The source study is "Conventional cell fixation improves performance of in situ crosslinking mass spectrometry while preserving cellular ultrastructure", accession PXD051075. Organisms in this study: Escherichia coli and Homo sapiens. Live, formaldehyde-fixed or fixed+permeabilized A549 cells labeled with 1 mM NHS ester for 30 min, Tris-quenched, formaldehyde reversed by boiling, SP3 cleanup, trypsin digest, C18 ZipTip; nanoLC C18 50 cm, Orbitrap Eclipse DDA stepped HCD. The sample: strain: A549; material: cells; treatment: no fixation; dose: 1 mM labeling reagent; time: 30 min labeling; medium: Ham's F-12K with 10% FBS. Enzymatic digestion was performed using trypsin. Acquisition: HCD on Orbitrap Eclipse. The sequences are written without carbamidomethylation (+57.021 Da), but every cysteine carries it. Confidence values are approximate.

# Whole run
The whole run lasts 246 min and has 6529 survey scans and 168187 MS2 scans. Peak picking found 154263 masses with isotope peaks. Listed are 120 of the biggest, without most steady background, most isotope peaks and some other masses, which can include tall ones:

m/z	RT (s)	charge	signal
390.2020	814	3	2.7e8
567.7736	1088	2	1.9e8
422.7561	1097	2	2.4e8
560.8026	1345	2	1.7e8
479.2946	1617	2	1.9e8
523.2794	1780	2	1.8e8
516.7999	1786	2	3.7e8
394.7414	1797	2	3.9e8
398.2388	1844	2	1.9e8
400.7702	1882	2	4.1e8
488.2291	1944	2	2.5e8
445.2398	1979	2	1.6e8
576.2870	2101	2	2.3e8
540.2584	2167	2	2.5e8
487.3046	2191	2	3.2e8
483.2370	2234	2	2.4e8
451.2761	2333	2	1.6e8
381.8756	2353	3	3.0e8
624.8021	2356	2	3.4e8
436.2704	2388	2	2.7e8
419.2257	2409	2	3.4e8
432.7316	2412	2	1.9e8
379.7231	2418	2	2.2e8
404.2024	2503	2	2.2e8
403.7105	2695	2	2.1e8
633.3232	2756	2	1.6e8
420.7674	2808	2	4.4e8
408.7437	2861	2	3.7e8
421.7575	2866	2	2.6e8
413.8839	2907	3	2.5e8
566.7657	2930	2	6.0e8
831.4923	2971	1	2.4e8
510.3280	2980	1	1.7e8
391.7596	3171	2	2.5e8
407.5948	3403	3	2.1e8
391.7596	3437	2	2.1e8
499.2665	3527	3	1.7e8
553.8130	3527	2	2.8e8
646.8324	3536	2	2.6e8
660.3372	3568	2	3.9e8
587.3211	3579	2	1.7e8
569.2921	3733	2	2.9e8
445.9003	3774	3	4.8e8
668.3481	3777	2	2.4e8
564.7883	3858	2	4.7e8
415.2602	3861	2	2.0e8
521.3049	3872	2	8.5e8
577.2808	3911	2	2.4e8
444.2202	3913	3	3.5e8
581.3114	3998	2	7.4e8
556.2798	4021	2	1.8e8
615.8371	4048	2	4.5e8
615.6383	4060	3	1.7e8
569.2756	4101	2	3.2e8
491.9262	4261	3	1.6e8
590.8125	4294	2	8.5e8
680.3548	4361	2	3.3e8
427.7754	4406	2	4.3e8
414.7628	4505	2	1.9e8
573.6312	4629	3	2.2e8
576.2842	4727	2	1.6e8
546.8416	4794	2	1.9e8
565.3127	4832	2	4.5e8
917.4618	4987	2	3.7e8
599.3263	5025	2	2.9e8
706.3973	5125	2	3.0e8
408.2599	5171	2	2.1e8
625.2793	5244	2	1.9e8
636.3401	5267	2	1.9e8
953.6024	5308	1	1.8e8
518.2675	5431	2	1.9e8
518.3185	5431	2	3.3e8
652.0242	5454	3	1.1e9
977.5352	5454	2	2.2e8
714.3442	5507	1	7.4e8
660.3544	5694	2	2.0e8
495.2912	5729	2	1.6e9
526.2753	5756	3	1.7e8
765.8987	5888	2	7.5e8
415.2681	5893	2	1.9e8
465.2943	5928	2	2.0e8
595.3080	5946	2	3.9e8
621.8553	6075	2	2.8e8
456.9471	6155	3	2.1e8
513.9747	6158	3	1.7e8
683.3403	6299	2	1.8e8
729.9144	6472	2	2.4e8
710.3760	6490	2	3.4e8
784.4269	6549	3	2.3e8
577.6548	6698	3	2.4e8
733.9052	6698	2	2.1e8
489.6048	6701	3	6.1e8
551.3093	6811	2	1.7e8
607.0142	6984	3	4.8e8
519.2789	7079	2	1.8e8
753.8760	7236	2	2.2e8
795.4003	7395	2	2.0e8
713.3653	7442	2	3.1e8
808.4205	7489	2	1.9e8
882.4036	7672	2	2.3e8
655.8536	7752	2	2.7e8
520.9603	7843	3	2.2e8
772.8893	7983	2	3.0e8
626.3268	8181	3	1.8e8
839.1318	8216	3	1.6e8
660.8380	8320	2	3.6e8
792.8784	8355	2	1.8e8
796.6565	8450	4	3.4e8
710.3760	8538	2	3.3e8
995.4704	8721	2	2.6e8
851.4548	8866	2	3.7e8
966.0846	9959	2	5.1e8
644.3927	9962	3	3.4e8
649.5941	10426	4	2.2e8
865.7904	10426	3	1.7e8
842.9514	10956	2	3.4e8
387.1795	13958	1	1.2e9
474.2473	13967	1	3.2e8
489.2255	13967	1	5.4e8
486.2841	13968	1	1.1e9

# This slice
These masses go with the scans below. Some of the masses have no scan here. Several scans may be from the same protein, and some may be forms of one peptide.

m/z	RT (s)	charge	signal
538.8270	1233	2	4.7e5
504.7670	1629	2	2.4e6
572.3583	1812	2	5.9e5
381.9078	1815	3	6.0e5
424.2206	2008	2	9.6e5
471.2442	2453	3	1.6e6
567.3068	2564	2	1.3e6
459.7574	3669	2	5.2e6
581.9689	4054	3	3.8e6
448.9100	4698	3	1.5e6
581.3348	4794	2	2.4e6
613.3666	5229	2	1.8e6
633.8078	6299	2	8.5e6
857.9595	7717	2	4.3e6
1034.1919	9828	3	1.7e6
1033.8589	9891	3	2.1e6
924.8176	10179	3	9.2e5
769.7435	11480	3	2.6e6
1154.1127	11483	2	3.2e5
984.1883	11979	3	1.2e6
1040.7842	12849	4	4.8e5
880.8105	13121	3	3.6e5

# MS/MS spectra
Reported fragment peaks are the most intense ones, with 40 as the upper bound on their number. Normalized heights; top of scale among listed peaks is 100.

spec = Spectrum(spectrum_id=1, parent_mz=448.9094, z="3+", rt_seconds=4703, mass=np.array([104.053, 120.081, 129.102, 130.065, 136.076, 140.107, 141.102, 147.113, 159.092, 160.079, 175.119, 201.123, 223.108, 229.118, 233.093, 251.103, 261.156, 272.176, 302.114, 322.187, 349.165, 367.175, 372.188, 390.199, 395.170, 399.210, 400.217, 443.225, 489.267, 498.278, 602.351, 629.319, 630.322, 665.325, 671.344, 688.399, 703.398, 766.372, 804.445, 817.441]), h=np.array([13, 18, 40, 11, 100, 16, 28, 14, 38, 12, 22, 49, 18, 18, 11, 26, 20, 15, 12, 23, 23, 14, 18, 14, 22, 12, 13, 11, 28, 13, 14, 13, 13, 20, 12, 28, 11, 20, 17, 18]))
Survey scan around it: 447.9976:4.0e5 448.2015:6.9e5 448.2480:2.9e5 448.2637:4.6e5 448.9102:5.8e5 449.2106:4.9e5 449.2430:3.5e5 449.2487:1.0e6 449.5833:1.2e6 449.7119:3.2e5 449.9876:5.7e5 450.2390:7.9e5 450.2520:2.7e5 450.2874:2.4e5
Best hit: LWDIGGQPRFR (45%); IWDIGGQPRFR (45%)
From: ADP-ribosylation factor-like protein 8B (ARL8B, Q9NVJ2) (or a close relative)
Annotation under the best match:
y1	175.119
y2	322.187
y5	703.398
y7	817.441
a2	272.176
F immonium	120.081
W immonium	159.092
Likely interfering peptide: AGVNTVTTLVENK (3+), giving y1 147.113, y2 261.156, y3 390.199, b5 443.225, y4 489.267, y5 602.351, y7 804.445

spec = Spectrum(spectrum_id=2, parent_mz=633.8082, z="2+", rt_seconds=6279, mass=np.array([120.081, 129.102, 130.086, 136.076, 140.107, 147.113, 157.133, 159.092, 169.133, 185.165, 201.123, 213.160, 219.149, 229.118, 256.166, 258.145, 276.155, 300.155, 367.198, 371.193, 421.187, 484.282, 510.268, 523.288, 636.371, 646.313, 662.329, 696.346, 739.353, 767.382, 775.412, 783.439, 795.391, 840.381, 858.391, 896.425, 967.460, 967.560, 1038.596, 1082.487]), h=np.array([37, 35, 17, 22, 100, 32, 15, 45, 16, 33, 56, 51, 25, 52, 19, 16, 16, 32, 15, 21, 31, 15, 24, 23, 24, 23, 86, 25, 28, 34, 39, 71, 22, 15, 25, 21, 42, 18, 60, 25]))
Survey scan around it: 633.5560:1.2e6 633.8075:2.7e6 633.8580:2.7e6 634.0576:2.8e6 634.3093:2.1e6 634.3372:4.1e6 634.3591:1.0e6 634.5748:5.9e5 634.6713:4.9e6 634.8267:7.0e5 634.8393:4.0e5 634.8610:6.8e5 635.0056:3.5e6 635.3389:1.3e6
Best hit: K[Propionyl]DAEAWFTSR (90%)
From: Keratin, type I cytoskeletal 19 (KRT19, P08727) (or a close relative)
Annotation:
y4	510.268
y5	696.346
y6	767.382
y7	896.425
y8	967.460
y9	1082.487
b2	300.155
b3	371.193
a1	157.133
F immonium	120.081
W immonium	159.092

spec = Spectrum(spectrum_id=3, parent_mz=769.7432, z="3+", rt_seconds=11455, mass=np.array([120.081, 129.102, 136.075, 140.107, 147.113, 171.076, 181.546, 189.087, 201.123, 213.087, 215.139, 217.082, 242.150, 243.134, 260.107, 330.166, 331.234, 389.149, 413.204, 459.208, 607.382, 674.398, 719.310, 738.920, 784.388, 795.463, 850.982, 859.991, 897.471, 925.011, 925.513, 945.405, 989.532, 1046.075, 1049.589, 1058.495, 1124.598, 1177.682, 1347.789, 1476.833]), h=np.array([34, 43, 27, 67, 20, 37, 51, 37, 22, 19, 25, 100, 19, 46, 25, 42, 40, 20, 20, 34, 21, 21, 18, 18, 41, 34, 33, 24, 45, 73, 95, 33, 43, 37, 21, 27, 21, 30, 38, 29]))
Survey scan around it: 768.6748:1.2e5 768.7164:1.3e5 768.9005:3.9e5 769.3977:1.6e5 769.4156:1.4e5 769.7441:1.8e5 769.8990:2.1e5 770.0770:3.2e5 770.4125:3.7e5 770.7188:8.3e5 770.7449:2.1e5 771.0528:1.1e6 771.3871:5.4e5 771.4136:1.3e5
Best hit: TDLEMQIEGLKEELAYLK[Propionyl]K (90%)
From: Keratin, type I cytoskeletal 19 (KRT19, P08727) (or a close relative)
Annotation:
y1	147.113
y2	331.234
y4	607.382
y8	1049.589
y9	1177.682
y11	1347.789
y11²⁺	674.398
y12	1476.833
y12²⁺	738.920
y13²⁺	795.463
y15²⁺	925.011
y16²⁺	989.532
y17²⁺	1046.075
b2	217.082
b3	330.166
b4	459.208
y1-H2O	129.102
y14-NH3²⁺	850.982
a2	189.087
int. LE-CO	215.139
int. QI	242.150
int. LE	243.134
int. MQ	260.107
int. EMQ	389.149
Y immonium	136.075
y15²⁺ iso1	925.513

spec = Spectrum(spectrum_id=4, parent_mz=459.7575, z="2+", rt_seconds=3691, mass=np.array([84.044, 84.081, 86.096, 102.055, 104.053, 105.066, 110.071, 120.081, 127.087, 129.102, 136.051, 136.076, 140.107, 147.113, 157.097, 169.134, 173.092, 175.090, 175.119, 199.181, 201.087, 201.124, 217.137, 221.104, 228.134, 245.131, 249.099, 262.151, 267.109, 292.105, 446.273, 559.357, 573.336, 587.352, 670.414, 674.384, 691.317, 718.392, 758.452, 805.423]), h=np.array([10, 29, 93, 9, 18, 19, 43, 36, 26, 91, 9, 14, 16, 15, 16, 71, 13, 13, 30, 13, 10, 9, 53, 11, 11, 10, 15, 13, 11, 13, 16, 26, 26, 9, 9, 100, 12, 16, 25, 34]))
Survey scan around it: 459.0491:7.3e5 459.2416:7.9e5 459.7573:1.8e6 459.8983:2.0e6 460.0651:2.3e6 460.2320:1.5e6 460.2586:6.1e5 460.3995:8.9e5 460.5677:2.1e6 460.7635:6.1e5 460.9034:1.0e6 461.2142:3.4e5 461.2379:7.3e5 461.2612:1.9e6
Best hit: LMDIK[Propionyl]SR (90%)
From: Keratin, type I cytoskeletal 19 (KRT19, P08727) (or a close relative)
Annotation:
y1	175.119
y2	262.151
y3	446.273
y4	559.357
y5	674.384
y6	805.423
b2	245.131
a2	217.137
L/I immonium	86.096
M immonium	104.053

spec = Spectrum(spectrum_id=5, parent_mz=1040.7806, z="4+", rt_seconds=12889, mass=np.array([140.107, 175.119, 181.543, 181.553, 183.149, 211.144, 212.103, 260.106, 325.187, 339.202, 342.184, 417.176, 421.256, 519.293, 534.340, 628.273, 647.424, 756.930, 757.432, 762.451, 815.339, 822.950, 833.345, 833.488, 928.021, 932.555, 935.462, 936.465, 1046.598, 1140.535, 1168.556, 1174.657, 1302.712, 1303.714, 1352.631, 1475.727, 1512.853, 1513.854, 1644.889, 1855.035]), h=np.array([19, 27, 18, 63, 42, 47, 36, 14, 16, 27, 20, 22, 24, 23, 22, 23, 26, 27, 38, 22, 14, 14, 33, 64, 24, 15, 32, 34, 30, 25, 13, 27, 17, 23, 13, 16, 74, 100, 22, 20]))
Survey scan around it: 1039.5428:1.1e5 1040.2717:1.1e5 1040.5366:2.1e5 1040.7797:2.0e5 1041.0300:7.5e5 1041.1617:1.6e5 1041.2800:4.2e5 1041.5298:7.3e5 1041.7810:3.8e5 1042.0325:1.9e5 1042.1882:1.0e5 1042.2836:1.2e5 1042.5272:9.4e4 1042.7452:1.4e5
Best hit: MQSSIN[Deamidated]GNPPLPNPFGDPNLSQPIMPIQQNVADILFVR (70%); MQSSINGN[Deamidated]PPLPNPFGDPNLSQPIMPIQQNVADILFVR (15%)
From: Ubiquitin carboxyl-terminal hydrolase 9X (USP9X, Q93008)
Annotation under the best match:
y1	175.119
y3	421.256
y4	534.340
y5	647.424
y6	762.451
y7	833.488
y8	932.555
y9	1046.598
y10	1174.657
y11	1302.712
y13	1512.853
y13²⁺	756.930
b2	260.106
b8	833.345
b11	1140.535
b8-H2O	815.339
int. LPN	325.187
int. QPI	339.202
int. PIM	342.184
int. PFGD	417.176
int. PPLPN	519.293
int. PNPFGD	628.273
y13²⁺ iso1	757.432
y11 iso1	1303.714
y13 iso1	1513.854

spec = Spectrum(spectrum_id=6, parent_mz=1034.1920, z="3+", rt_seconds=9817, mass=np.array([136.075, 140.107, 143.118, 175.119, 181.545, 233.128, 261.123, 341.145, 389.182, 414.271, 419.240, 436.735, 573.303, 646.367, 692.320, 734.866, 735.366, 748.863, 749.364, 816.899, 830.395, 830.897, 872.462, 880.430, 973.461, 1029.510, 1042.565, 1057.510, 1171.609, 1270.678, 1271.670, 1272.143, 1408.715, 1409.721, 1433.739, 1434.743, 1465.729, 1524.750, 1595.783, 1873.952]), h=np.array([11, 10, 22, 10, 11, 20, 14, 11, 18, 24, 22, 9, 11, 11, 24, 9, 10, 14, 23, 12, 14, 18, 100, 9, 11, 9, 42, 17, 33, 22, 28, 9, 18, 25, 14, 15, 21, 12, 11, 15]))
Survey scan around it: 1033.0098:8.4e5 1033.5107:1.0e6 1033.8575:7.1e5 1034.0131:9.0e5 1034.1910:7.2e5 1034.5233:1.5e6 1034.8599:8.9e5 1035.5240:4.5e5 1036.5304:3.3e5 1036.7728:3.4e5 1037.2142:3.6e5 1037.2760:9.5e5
Best hit: AVPYQK[Propionyl]FEAHPNDLYVEGLPENIPFR via the M+1 peak (40%)
From: General transcription factor II-I (GTF2I, P78347), if the peptide is right
Annotation:
y1	175.119
y3	419.240
y5	646.367
y7	872.462
y7²⁺	436.735
y9	1042.565
y10	1171.609
y11	1270.678
y12	1433.739
b17²⁺	1029.510
a2	143.118
int. PY-CO	233.128
int. PY	261.123
int. PEN	341.145
int. PYQ	389.182
int. PYQK[Propionyl]	573.303
Y immonium	136.075
y11 iso1	1271.670
y12 iso1	1434.743

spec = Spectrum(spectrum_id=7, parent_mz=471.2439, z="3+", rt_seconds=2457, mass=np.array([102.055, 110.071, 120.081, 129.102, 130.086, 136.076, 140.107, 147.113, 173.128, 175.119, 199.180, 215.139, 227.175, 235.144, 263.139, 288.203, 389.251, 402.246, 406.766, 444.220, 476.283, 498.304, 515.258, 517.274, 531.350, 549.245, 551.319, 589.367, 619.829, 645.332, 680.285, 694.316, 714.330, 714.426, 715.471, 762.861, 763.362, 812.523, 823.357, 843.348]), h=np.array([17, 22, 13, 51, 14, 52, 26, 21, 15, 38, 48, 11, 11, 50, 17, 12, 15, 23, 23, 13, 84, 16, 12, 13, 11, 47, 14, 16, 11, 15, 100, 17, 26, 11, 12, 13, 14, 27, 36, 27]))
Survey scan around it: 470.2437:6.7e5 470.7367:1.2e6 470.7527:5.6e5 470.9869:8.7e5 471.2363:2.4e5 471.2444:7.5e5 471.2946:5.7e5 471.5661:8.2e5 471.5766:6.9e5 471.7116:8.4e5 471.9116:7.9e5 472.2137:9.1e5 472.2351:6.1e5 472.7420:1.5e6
Best hit: K[Propionyl]NHEEEISTLR (50%)
From: Keratin, type I cytoskeletal 19 (KRT19, P08727) (or a close relative), if the peptide is right
Annotation:
y1	175.119
y2	288.203
y3	389.251
y4	476.283
y5	589.367
b5	694.316
b6	823.357
E immonium	102.055
H immonium	110.071

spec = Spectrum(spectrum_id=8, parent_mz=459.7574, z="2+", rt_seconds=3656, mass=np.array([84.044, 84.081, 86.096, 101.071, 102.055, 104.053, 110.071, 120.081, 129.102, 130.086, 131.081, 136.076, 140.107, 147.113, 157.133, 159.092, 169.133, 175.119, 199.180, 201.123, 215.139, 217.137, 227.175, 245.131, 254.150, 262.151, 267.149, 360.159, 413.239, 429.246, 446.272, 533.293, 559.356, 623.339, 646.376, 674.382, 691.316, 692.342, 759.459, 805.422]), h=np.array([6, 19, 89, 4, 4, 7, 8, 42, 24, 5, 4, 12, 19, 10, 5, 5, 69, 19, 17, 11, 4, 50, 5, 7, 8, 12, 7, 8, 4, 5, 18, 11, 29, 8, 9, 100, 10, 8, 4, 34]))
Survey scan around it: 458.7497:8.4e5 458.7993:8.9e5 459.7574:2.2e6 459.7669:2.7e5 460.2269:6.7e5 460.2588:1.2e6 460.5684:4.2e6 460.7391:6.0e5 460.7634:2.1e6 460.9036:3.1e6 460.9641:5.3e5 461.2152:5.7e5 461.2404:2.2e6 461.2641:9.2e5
Same precursor as scan 4. Recurring here: scan 4's b2, y1, y2, y3, y4, y5 and y6.
Best hit: LMDIK[Propionyl]SR (90%)
From: Keratin, type I cytoskeletal 19 (KRT19, P08727) (or a close relative)
Annotation:
y1	175.119
y2	262.151
y3	446.272
y4	559.356
y5	674.382
y6	805.422
b2	245.131
b3	360.159
y3-NH3	429.246
a2	217.137
int. DIK[Propionyl]	413.239
L/I immonium	86.096
M immonium	104.053

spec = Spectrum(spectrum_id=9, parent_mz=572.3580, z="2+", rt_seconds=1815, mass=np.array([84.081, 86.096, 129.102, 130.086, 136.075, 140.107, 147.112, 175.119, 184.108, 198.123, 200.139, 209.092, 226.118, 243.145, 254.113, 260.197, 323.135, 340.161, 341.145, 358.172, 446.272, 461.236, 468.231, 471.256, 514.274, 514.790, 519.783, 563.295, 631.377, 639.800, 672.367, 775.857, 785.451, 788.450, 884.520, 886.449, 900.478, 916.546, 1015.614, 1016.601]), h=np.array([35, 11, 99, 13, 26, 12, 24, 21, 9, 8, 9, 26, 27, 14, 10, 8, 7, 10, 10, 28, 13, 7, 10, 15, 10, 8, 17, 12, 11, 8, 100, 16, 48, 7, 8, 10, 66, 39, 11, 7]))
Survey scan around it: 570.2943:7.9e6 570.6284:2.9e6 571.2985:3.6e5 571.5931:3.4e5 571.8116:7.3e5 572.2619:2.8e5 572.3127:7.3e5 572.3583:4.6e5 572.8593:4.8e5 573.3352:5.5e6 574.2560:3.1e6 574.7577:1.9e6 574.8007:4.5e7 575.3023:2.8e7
Best hit: KVTK[Propionyl]GNVTIK (90%)
From: ADP-ribosylation factor-like protein 8B (ARL8B, Q9NVJ2)
Annotation:
y1	147.112
y2	260.197
y6	631.377
y8	916.546
y9	1015.614
b8	884.520
y1-H2O	129.102
y1-NH3	130.086
K-NH3 immonium	84.081
L/I immonium	86.096

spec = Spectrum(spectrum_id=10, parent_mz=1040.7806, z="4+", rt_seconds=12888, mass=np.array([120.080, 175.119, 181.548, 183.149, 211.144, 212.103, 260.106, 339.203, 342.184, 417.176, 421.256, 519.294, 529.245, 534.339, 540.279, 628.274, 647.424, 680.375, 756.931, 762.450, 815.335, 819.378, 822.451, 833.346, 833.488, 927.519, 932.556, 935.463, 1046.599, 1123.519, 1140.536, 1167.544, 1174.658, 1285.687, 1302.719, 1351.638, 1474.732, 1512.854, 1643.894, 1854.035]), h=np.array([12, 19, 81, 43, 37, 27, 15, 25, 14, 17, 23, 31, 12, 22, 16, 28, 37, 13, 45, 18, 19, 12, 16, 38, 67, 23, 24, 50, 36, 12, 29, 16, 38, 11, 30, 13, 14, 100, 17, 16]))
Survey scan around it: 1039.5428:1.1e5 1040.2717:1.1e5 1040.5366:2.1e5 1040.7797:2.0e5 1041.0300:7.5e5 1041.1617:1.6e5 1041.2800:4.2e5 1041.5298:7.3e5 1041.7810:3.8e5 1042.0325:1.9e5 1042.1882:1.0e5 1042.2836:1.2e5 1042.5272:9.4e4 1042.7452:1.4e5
Best hit: MQSSIN[Deamidated]GNPPLPNPFGDPNLSQPIMPIQQNVADILFVR (65%); MQSSINGN[Deamidated]PPLPNPFGDPNLSQPIMPIQQNVADILFVR (20%)
From: Ubiquitin carboxyl-terminal hydrolase 9X (USP9X, Q93008)
Annotation under the best match:
y1	175.119
y3	421.256
y4	534.339
y5	647.424
y6	762.450
y7	833.488
y8	932.556
y9	1046.599
y10	1174.658
y11	1302.719
y13	1512.854
y13²⁺	756.931
y14	1643.894
y14²⁺	822.451
y16	1854.035
y16²⁺	927.519
b2	260.106
b8	833.346
b11	1140.536
b13	1351.638
y11-NH3	1285.687
b5-H2O	529.245
b8-H2O	815.335
b11-NH3	1123.519
int. PL-CO	183.149
int. PL	211.144
int. NP	212.103
int. QPI	339.203
int. PIM	342.184
int. PFGD	417.176
int. PPLPN	519.294
int. PNLSQ	540.279
int. PNPFGD	628.274
int. PIQQNV	680.375
F immonium	120.080

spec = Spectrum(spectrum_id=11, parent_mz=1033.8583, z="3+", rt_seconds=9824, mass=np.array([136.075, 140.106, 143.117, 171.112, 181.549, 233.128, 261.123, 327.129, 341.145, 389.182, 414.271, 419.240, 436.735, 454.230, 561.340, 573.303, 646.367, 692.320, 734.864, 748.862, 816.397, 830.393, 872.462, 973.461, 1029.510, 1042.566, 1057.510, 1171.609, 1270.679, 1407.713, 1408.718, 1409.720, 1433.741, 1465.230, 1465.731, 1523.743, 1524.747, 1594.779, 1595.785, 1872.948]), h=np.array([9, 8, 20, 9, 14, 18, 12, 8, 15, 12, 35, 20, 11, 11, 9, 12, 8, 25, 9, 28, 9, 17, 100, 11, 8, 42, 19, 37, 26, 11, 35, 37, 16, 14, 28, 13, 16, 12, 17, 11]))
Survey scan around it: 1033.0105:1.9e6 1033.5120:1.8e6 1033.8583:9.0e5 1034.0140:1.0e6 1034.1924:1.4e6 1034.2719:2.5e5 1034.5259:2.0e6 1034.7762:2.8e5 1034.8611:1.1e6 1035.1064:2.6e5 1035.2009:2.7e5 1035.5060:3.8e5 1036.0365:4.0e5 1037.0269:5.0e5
Best hit: AVPYQK[Propionyl]FEAHPNDLYVEGLPENIPFR (40%)
From: General transcription factor II-I (GTF2I, P78347), if the peptide is right
Annotation:
y3	419.240
y5	646.367
y7	872.462
y7²⁺	436.735
y9	1042.566
y10	1171.609
y11	1270.679
y12	1433.741
y16	1872.948
y24²⁺	1465.230
b2	171.112
b17²⁺	1029.510
a2	143.117
int. PY-CO	233.128
int. PY	261.123
int. PND	327.129
int. PEN	341.145
int. PYQ	389.182
int. LPEN	454.230
int. PYQK[Propionyl]	573.303
Y immonium	136.075
y24²⁺ iso1	1465.731

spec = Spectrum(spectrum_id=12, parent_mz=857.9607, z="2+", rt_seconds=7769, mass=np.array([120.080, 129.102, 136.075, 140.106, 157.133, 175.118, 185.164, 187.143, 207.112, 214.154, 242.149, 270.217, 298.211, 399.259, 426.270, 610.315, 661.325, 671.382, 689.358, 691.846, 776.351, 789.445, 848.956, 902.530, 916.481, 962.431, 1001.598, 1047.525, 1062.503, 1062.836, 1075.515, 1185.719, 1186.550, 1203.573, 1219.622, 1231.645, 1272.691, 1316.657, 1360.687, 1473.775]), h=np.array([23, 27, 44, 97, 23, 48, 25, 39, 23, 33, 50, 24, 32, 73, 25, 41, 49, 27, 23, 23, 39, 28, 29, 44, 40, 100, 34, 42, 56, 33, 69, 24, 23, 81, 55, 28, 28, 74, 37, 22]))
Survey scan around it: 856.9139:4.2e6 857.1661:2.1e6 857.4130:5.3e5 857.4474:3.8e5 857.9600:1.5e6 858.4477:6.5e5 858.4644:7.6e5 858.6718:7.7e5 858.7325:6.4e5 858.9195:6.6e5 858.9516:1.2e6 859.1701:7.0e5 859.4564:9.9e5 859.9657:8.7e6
Best hit: QLIEK[Propionyl]MNLSAIQDR (90%)
From: ADP-ribosylation factor-like protein 8B (ARL8B, Q9NVJ2)
Annotation:
y1	175.118
y6	689.358
y8	916.481
y9	1047.525
y10	1231.645
y11	1360.687
y12	1473.775
b2	242.149
a2	214.154
precursor-H2O²⁺	848.956

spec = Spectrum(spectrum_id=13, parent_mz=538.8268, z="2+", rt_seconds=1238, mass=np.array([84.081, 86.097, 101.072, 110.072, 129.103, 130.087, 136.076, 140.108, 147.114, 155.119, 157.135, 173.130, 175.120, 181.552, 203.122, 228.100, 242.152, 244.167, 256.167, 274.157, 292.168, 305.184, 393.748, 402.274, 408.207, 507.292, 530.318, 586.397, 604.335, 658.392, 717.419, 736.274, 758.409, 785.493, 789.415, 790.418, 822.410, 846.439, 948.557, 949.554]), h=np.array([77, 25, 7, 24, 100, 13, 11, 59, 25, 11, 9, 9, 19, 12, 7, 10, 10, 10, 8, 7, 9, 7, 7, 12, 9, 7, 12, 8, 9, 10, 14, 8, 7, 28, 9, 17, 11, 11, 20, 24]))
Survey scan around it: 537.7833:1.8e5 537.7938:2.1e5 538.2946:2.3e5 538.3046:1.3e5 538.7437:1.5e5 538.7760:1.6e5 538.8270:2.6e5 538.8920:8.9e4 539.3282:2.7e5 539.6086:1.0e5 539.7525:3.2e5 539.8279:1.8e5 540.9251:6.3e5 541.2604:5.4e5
Best hit: KYAQAIK[Propionyl]AK (85%)
From: General transcription factor II-I (GTF2I, P78347)
Annotation:
y1	147.114
y3	402.274
y5	586.397
y7	785.493
y8	948.557
b2	292.168
y1-H2O	129.103
y1-NH3	130.087
b2-H2O	274.157
precursor-NH3²⁺	530.318
K-NH3 immonium	84.081
L/I immonium	86.097
Q immonium	101.072
Y immonium	136.076

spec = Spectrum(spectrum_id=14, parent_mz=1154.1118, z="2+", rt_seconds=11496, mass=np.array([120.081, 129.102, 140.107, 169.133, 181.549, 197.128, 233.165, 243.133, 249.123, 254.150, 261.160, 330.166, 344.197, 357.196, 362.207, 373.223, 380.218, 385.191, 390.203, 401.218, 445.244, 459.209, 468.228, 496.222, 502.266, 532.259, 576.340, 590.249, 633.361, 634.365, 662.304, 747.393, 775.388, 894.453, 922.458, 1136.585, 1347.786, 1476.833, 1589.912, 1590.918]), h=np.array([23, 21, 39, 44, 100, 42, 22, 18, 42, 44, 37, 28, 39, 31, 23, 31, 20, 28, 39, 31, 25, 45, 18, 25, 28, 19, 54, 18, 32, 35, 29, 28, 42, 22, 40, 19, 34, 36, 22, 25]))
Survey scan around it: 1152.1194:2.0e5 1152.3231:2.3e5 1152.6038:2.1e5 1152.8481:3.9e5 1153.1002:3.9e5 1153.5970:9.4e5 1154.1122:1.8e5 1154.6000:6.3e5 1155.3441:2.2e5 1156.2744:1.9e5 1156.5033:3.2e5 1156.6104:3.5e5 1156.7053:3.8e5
Best hit: none found

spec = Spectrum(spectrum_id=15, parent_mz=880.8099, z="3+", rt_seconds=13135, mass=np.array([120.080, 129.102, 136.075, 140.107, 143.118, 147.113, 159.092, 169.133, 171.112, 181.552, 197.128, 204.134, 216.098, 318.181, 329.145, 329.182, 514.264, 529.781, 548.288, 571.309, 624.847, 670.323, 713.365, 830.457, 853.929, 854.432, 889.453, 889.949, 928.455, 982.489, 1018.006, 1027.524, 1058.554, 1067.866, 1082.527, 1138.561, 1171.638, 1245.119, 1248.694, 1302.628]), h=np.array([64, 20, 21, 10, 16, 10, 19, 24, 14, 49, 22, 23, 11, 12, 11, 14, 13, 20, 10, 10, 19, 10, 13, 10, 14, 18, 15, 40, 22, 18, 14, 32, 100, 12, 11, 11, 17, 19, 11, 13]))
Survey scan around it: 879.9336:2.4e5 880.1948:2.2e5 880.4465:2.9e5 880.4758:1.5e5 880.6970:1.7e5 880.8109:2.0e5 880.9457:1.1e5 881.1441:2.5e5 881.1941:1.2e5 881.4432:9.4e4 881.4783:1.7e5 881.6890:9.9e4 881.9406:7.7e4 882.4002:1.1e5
Best hit: VLQGVNGEMVLSQLLPMAEQLLEK via the M+1 peak (90%)
From: HEAT repeat-containing protein 1 (HEATR1, Q9H583)
Annotation:
y1	147.113
y7	830.457
y9	1058.554
y9²⁺	529.781
y10	1171.638
b9	928.455
b10	1027.524
y1-H2O	129.102
int. AEQ	329.145
int. LSQ	329.182
int. PMAEQL	670.323

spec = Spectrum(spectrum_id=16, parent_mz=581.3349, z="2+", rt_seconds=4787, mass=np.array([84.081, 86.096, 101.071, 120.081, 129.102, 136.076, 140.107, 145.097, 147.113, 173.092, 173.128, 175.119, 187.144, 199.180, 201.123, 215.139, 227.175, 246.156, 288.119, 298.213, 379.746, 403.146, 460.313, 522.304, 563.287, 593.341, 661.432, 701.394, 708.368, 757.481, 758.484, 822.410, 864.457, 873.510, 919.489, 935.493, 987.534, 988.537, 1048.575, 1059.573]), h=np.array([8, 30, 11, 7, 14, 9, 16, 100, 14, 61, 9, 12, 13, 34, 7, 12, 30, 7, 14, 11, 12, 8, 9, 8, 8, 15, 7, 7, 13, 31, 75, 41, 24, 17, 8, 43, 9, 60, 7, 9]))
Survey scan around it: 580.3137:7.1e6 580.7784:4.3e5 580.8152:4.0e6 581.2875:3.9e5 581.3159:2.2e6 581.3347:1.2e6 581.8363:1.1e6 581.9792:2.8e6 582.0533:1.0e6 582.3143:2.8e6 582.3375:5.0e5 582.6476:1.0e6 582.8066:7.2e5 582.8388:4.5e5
Best hit: ILINDAYK[Propionyl]R (90%)
From: Mitochondrial inner membrane m-AAA protease component AFG3L2 (AFG3L2, Q9Y4W6)
Annotation:
y1	175.119
y3	522.304
y4	593.341
y5	708.368
y6	822.410
y7	935.493
y8	1048.575
b2	227.175
a2	199.180
L/I immonium	86.096
Y immonium	136.076

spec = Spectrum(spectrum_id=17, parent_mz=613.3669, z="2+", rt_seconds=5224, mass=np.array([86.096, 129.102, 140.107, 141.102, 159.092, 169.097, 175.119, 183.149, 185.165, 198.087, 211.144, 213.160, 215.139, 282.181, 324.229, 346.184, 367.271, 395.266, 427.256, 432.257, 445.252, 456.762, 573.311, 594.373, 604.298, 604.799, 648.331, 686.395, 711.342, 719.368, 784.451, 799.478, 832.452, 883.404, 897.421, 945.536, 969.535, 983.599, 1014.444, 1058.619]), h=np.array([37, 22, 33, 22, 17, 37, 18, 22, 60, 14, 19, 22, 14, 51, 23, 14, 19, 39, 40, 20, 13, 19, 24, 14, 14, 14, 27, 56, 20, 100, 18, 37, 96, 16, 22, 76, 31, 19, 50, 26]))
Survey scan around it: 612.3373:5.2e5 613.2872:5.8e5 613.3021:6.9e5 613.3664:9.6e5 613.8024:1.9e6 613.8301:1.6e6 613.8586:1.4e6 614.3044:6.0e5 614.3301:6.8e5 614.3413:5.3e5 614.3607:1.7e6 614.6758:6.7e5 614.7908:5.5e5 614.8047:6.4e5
Best hit: LEK[Propionyl]IIQVGNR (90%)
From: General transcription factor II-I (GTF2I, P78347)
Annotation:
y1	175.119
y3	346.184
y4	445.252
y5	573.311
y6	686.395
y7	799.478
y8	983.599
b3	427.256
a2	215.139
L/I immonium	86.096

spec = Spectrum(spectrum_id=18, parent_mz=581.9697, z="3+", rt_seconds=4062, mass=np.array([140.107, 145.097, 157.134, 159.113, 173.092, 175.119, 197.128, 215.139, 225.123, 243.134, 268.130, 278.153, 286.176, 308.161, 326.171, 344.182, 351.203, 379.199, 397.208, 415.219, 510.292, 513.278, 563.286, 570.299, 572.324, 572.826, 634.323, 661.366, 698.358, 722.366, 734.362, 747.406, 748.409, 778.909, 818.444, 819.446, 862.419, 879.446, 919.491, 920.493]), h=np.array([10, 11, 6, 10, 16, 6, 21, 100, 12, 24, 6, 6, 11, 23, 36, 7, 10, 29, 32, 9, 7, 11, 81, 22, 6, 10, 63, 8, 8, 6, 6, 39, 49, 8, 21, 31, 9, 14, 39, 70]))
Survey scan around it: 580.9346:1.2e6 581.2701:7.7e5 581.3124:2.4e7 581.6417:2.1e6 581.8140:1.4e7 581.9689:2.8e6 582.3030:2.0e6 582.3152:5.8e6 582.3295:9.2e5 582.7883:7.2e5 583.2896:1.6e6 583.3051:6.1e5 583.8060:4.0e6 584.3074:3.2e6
Best hit: IRDWYQK[Propionyl]QGPGPSR (40%)
From: Keratin, type I cytoskeletal 19 (KRT19, P08727) (or a close relative), if the peptide is right
Annotation:
y1	175.119
y5	513.278
y6	570.299
y7	698.358
b5	734.362
b6	862.419

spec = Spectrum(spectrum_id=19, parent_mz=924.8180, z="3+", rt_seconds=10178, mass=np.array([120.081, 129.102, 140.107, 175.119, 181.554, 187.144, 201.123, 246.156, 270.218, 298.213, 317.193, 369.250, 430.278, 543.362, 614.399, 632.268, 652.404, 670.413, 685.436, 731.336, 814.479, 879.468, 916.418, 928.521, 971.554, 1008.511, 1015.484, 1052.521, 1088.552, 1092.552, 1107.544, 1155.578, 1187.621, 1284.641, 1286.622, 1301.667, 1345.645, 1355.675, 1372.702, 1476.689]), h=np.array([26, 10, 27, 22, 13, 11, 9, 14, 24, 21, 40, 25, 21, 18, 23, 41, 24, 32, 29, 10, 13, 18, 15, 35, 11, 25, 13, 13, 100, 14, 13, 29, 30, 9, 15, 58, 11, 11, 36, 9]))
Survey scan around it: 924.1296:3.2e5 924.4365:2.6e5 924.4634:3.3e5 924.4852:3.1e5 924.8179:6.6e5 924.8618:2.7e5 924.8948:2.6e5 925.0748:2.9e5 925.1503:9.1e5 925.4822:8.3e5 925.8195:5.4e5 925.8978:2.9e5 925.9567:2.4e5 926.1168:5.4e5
Best hit: K[Propionyl]LASLTPGFSGADVANVCNEAALIAAR (55%); [Propionyl]-KLASLTPGFSGADVANVCNEAALIAAR (35%)
From: Mitochondrial inner membrane m-AAA protease component AFG3L2 (AFG3L2, Q9Y4W6)
Annotation under the best match:
y1	175.119
y2	246.156
y3	317.193
y4	430.278
y5	543.362
y6	614.399
y7	685.436
y8	814.479
y9	928.521
y10	1088.552
y11	1187.621
y13	1372.702
b2	298.213
b3	369.250
b6	670.413
b9	971.554
b13	1301.667
y13-NH3	1355.675
b6-H2O	652.404
b13-NH3	1284.641
a2	270.218
int. SL	201.123
F immonium	120.081

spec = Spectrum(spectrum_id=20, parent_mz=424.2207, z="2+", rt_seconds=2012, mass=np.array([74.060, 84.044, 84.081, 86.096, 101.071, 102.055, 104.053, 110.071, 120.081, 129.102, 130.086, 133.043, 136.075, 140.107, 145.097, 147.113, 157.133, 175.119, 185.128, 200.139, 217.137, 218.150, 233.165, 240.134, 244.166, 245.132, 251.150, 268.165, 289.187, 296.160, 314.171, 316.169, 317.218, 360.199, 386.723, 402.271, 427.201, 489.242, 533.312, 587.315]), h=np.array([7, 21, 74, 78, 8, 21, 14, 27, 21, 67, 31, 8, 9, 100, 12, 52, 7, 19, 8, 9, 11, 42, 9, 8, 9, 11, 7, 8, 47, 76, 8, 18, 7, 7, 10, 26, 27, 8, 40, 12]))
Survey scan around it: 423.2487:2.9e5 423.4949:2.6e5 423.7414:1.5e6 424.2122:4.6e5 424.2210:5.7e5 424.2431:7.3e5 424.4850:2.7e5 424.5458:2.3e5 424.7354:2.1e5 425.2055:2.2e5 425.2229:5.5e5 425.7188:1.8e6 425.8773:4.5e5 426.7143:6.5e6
Best hit: CGEALGLK (90%)
From: General transcription factor II-I (GTF2I, P78347)
Annotation:
y1	147.113
y3	317.218
y1-H2O	129.102
y1-NH3	130.086
a1	133.043
E-H2O immonium	84.044
K-NH3 immonium	84.081
L/I immonium	86.096
E immonium	102.055

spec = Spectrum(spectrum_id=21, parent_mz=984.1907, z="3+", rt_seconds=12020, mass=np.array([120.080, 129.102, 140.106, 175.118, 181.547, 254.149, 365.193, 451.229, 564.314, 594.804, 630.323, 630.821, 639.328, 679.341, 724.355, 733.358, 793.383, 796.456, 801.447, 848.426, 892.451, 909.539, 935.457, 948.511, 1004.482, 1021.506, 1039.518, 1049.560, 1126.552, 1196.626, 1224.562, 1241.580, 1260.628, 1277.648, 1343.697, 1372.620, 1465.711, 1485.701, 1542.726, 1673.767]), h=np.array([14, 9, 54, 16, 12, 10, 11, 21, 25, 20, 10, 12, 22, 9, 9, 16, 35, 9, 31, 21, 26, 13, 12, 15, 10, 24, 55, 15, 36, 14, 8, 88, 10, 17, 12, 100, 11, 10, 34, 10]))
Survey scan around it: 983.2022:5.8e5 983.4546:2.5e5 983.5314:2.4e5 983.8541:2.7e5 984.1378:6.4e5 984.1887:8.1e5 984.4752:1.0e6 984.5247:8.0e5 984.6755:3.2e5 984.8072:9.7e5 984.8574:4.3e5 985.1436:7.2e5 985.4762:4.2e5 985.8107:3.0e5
Best hit: IAQK[Propionyl]ALDLPSSGEGLAFFTFPNIASATK (35%)
From: Heme oxygenase 1 (HMOX1, P09601), if the peptide is right
Annotation:
y8	801.447
y9	948.511
y10	1049.560
y11	1196.626
y12	1343.697
y20²⁺	1021.506
b7	796.456
b8	909.539
y1-H2O	129.102
y22-H2O²⁺	1126.552
F immonium	120.080

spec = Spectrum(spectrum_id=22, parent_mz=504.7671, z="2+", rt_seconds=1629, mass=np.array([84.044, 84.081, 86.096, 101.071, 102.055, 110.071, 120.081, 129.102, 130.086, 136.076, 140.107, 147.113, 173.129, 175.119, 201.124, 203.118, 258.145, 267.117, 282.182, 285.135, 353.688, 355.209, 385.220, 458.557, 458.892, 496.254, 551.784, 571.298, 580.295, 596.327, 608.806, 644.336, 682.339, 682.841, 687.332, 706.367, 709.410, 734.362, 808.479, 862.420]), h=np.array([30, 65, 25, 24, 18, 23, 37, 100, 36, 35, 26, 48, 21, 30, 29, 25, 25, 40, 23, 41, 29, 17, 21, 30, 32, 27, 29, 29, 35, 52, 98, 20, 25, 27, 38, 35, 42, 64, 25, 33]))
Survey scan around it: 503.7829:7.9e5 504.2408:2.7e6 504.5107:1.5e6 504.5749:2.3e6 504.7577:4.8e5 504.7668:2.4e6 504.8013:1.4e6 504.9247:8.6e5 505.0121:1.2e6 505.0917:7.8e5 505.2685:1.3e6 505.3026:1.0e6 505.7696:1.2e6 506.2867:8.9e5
Best hit: IRDWYQK (95%)
From: Keratin, type I cytoskeletal 19 (KRT19, P08727) (or a close relative)
Annotation:
y1	147.113
b3	385.220
b4	571.298
b5	734.362
b6	862.420
y1-H2O	129.102
y1-NH3	130.086
y2-NH3	258.145
a5	706.367
precursor-NH3²⁺	496.254
Q-NH3 immonium	84.044
K-NH3 immonium	84.081
L/I immonium	86.096
Q immonium	101.071
Y immonium	136.076

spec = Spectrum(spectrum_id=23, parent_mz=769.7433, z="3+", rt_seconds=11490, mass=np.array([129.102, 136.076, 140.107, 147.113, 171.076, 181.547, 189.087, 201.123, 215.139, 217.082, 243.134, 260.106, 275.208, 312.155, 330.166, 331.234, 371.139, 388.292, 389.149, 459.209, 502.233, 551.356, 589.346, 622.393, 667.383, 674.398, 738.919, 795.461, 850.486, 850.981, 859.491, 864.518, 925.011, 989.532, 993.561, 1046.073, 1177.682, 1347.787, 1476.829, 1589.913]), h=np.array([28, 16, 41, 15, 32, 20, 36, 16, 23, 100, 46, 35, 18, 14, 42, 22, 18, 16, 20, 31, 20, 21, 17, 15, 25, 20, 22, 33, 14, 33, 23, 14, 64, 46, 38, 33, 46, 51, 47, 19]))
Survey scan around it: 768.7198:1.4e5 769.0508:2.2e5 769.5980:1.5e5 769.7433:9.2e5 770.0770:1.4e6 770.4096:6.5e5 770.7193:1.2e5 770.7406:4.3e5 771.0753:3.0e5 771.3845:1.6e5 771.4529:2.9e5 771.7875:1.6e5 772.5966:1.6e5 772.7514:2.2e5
The same precursor as scan 3. A modification may sit on another residue here, which would move the fragments between the two sites. Recurring here: scan 3's y11, y11²⁺, y12, y12²⁺, y13²⁺, y15²⁺, y16²⁺ and y17²⁺.
Best hit: TDLEMQIEGLK[Propionyl]EELAYLKK (90%)
From: Keratin, type I cytoskeletal 19 (KRT19, P08727) (or a close relative)
Annotation:
y1	147.113
y2	275.208
y3	388.292
y4	551.356
y5	622.393
y7	864.518
y8	993.561
y9	1177.682
y9²⁺	589.346
y11	1347.787
y11²⁺	674.398
y12	1476.829
y12²⁺	738.919
y13	1589.913
y13²⁺	795.461
y14²⁺	859.491
y15²⁺	925.011
y16²⁺	989.532
y17²⁺	1046.073
b2	217.082
b3	330.166
b4	459.209
y1-H2O	129.102
y14-H2O²⁺	850.486
y14-NH3²⁺	850.981
b3-H2O	312.155
a2	189.087
int. LE-CO	215.139
int. LE	243.134
int. MQ	260.106
int. EMQ-H2O	371.139
int. EMQ	389.149
int. LEMQ	502.233
Y immonium	136.076

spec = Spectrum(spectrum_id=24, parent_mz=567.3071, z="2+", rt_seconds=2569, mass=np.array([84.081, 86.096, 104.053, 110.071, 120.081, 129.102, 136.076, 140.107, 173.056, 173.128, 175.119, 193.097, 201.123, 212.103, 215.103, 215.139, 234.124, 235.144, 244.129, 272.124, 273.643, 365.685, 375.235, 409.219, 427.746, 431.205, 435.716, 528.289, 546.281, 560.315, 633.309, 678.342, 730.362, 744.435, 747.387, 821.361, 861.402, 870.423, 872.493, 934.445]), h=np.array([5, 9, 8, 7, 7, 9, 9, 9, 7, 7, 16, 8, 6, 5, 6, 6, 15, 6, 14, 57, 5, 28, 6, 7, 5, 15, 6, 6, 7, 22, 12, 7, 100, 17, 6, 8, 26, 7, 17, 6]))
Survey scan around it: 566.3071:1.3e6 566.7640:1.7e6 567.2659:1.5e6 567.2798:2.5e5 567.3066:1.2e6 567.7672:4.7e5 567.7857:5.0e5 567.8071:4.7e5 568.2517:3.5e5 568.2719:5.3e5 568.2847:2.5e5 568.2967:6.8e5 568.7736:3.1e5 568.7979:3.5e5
Best hit: NFQK[Propionyl]GQVTR (90%)
From: Heme oxygenase 1 (HMOX1, P09601)
Annotation:
y1	175.119
y3	375.235
y5	560.315
y6	744.435
y7	872.493
y7-H2O²⁺	427.746
a2	234.124
F immonium	120.081

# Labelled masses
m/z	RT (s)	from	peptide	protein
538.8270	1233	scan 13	KYAQAIK[Propionyl]AK	GTF2I
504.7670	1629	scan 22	IRDWYQK	KRT19 (or a close relative)
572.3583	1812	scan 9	KVTK[Propionyl]GNVTIK	ARL8B
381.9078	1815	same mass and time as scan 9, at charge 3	KVTK[Propionyl]GNVTIK	ARL8B
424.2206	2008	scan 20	CGEALGLK	GTF2I
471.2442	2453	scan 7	K[Propionyl]NHEEEISTLR (uncertain)	KRT19 (or a close relative), if the peptide is right
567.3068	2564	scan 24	NFQK[Propionyl]GQVTR	HMOX1
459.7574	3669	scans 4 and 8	LMDIK[Propionyl]SR	KRT19 (or a close relative)
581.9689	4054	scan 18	IRDWYQK[Propionyl]QGPGPSR (only a guess)	KRT19 (or a close relative), if the peptide is right
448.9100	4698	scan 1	LWDIGGQPRFR (I or L uncertain)	ARL8B (or a close relative)
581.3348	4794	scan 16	ILINDAYK[Propionyl]R	AFG3L2
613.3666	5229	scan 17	LEK[Propionyl]IIQVGNR	GTF2I
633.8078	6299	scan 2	K[Propionyl]DAEAWFTSR	KRT19 (or a close relative)
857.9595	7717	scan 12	QLIEK[Propionyl]MNLSAIQDR	ARL8B
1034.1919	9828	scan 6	AVPYQK[Propionyl]FEAHPNDLYVEGLPENIPFR via the M+1 peak (only a guess)	GTF2I, if the peptide is right
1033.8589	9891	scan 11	AVPYQK[Propionyl]FEAHPNDLYVEGLPENIPFR (only a guess)	GTF2I, if the peptide is right
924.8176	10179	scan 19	K[Propionyl]LASLTPGFSGADVANVCNEAALIAAR (site uncertain)	AFG3L2
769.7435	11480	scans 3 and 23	TDLEMQIEGLK[Propionyl]EELAYLKK	KRT19 (or a close relative)
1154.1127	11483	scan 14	unlabelled	-
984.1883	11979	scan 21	IAQK[Propionyl]ALDLPSSGEGLAFFTFPNIASATK (only a guess)	HMOX1, if the peptide is right
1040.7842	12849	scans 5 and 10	MQSSIN[Deamidated]GNPPLPNPFGDPNLSQPIMPIQQNVADILFVR (site uncertain)	USP9X
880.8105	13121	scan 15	VLQGVNGEMVLSQLLPMAEQLLEK via the M+1 peak	HEATR1

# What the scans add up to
- Scans 1, 9 and 12: 3 peptides of ADP-ribosylation factor-like protein 8B (ARL8B, Q9NVJ2). These scans cover residues 59-79 and 142-155 of its 186 residues. 1 of the peptides could also come from a close relative.
- Scans 2, 3, 4, 8, 22 and 23: 4 peptides of Keratin, type I cytoskeletal 19 (KRT19, P08727). These scans cover residues 112-118, 198-216, 265-274 and 366-372 of its 400 residues. Scans 7 and 18 may belong here too.
- Scans 13, 17 and 20: 3 peptides of General transcription factor II-I (GTF2I, P78347). These scans cover residues 372-380, 524-533 and 745-752 of its 998 residues. Scans 6 and 11 may belong here too.
- Scans 16 and 19: 2 peptides of Mitochondrial inner membrane m-AAA protease component AFG3L2 (AFG3L2, Q9Y4W6). These scans cover residues 508-534 and 703-711 of its 797 residues.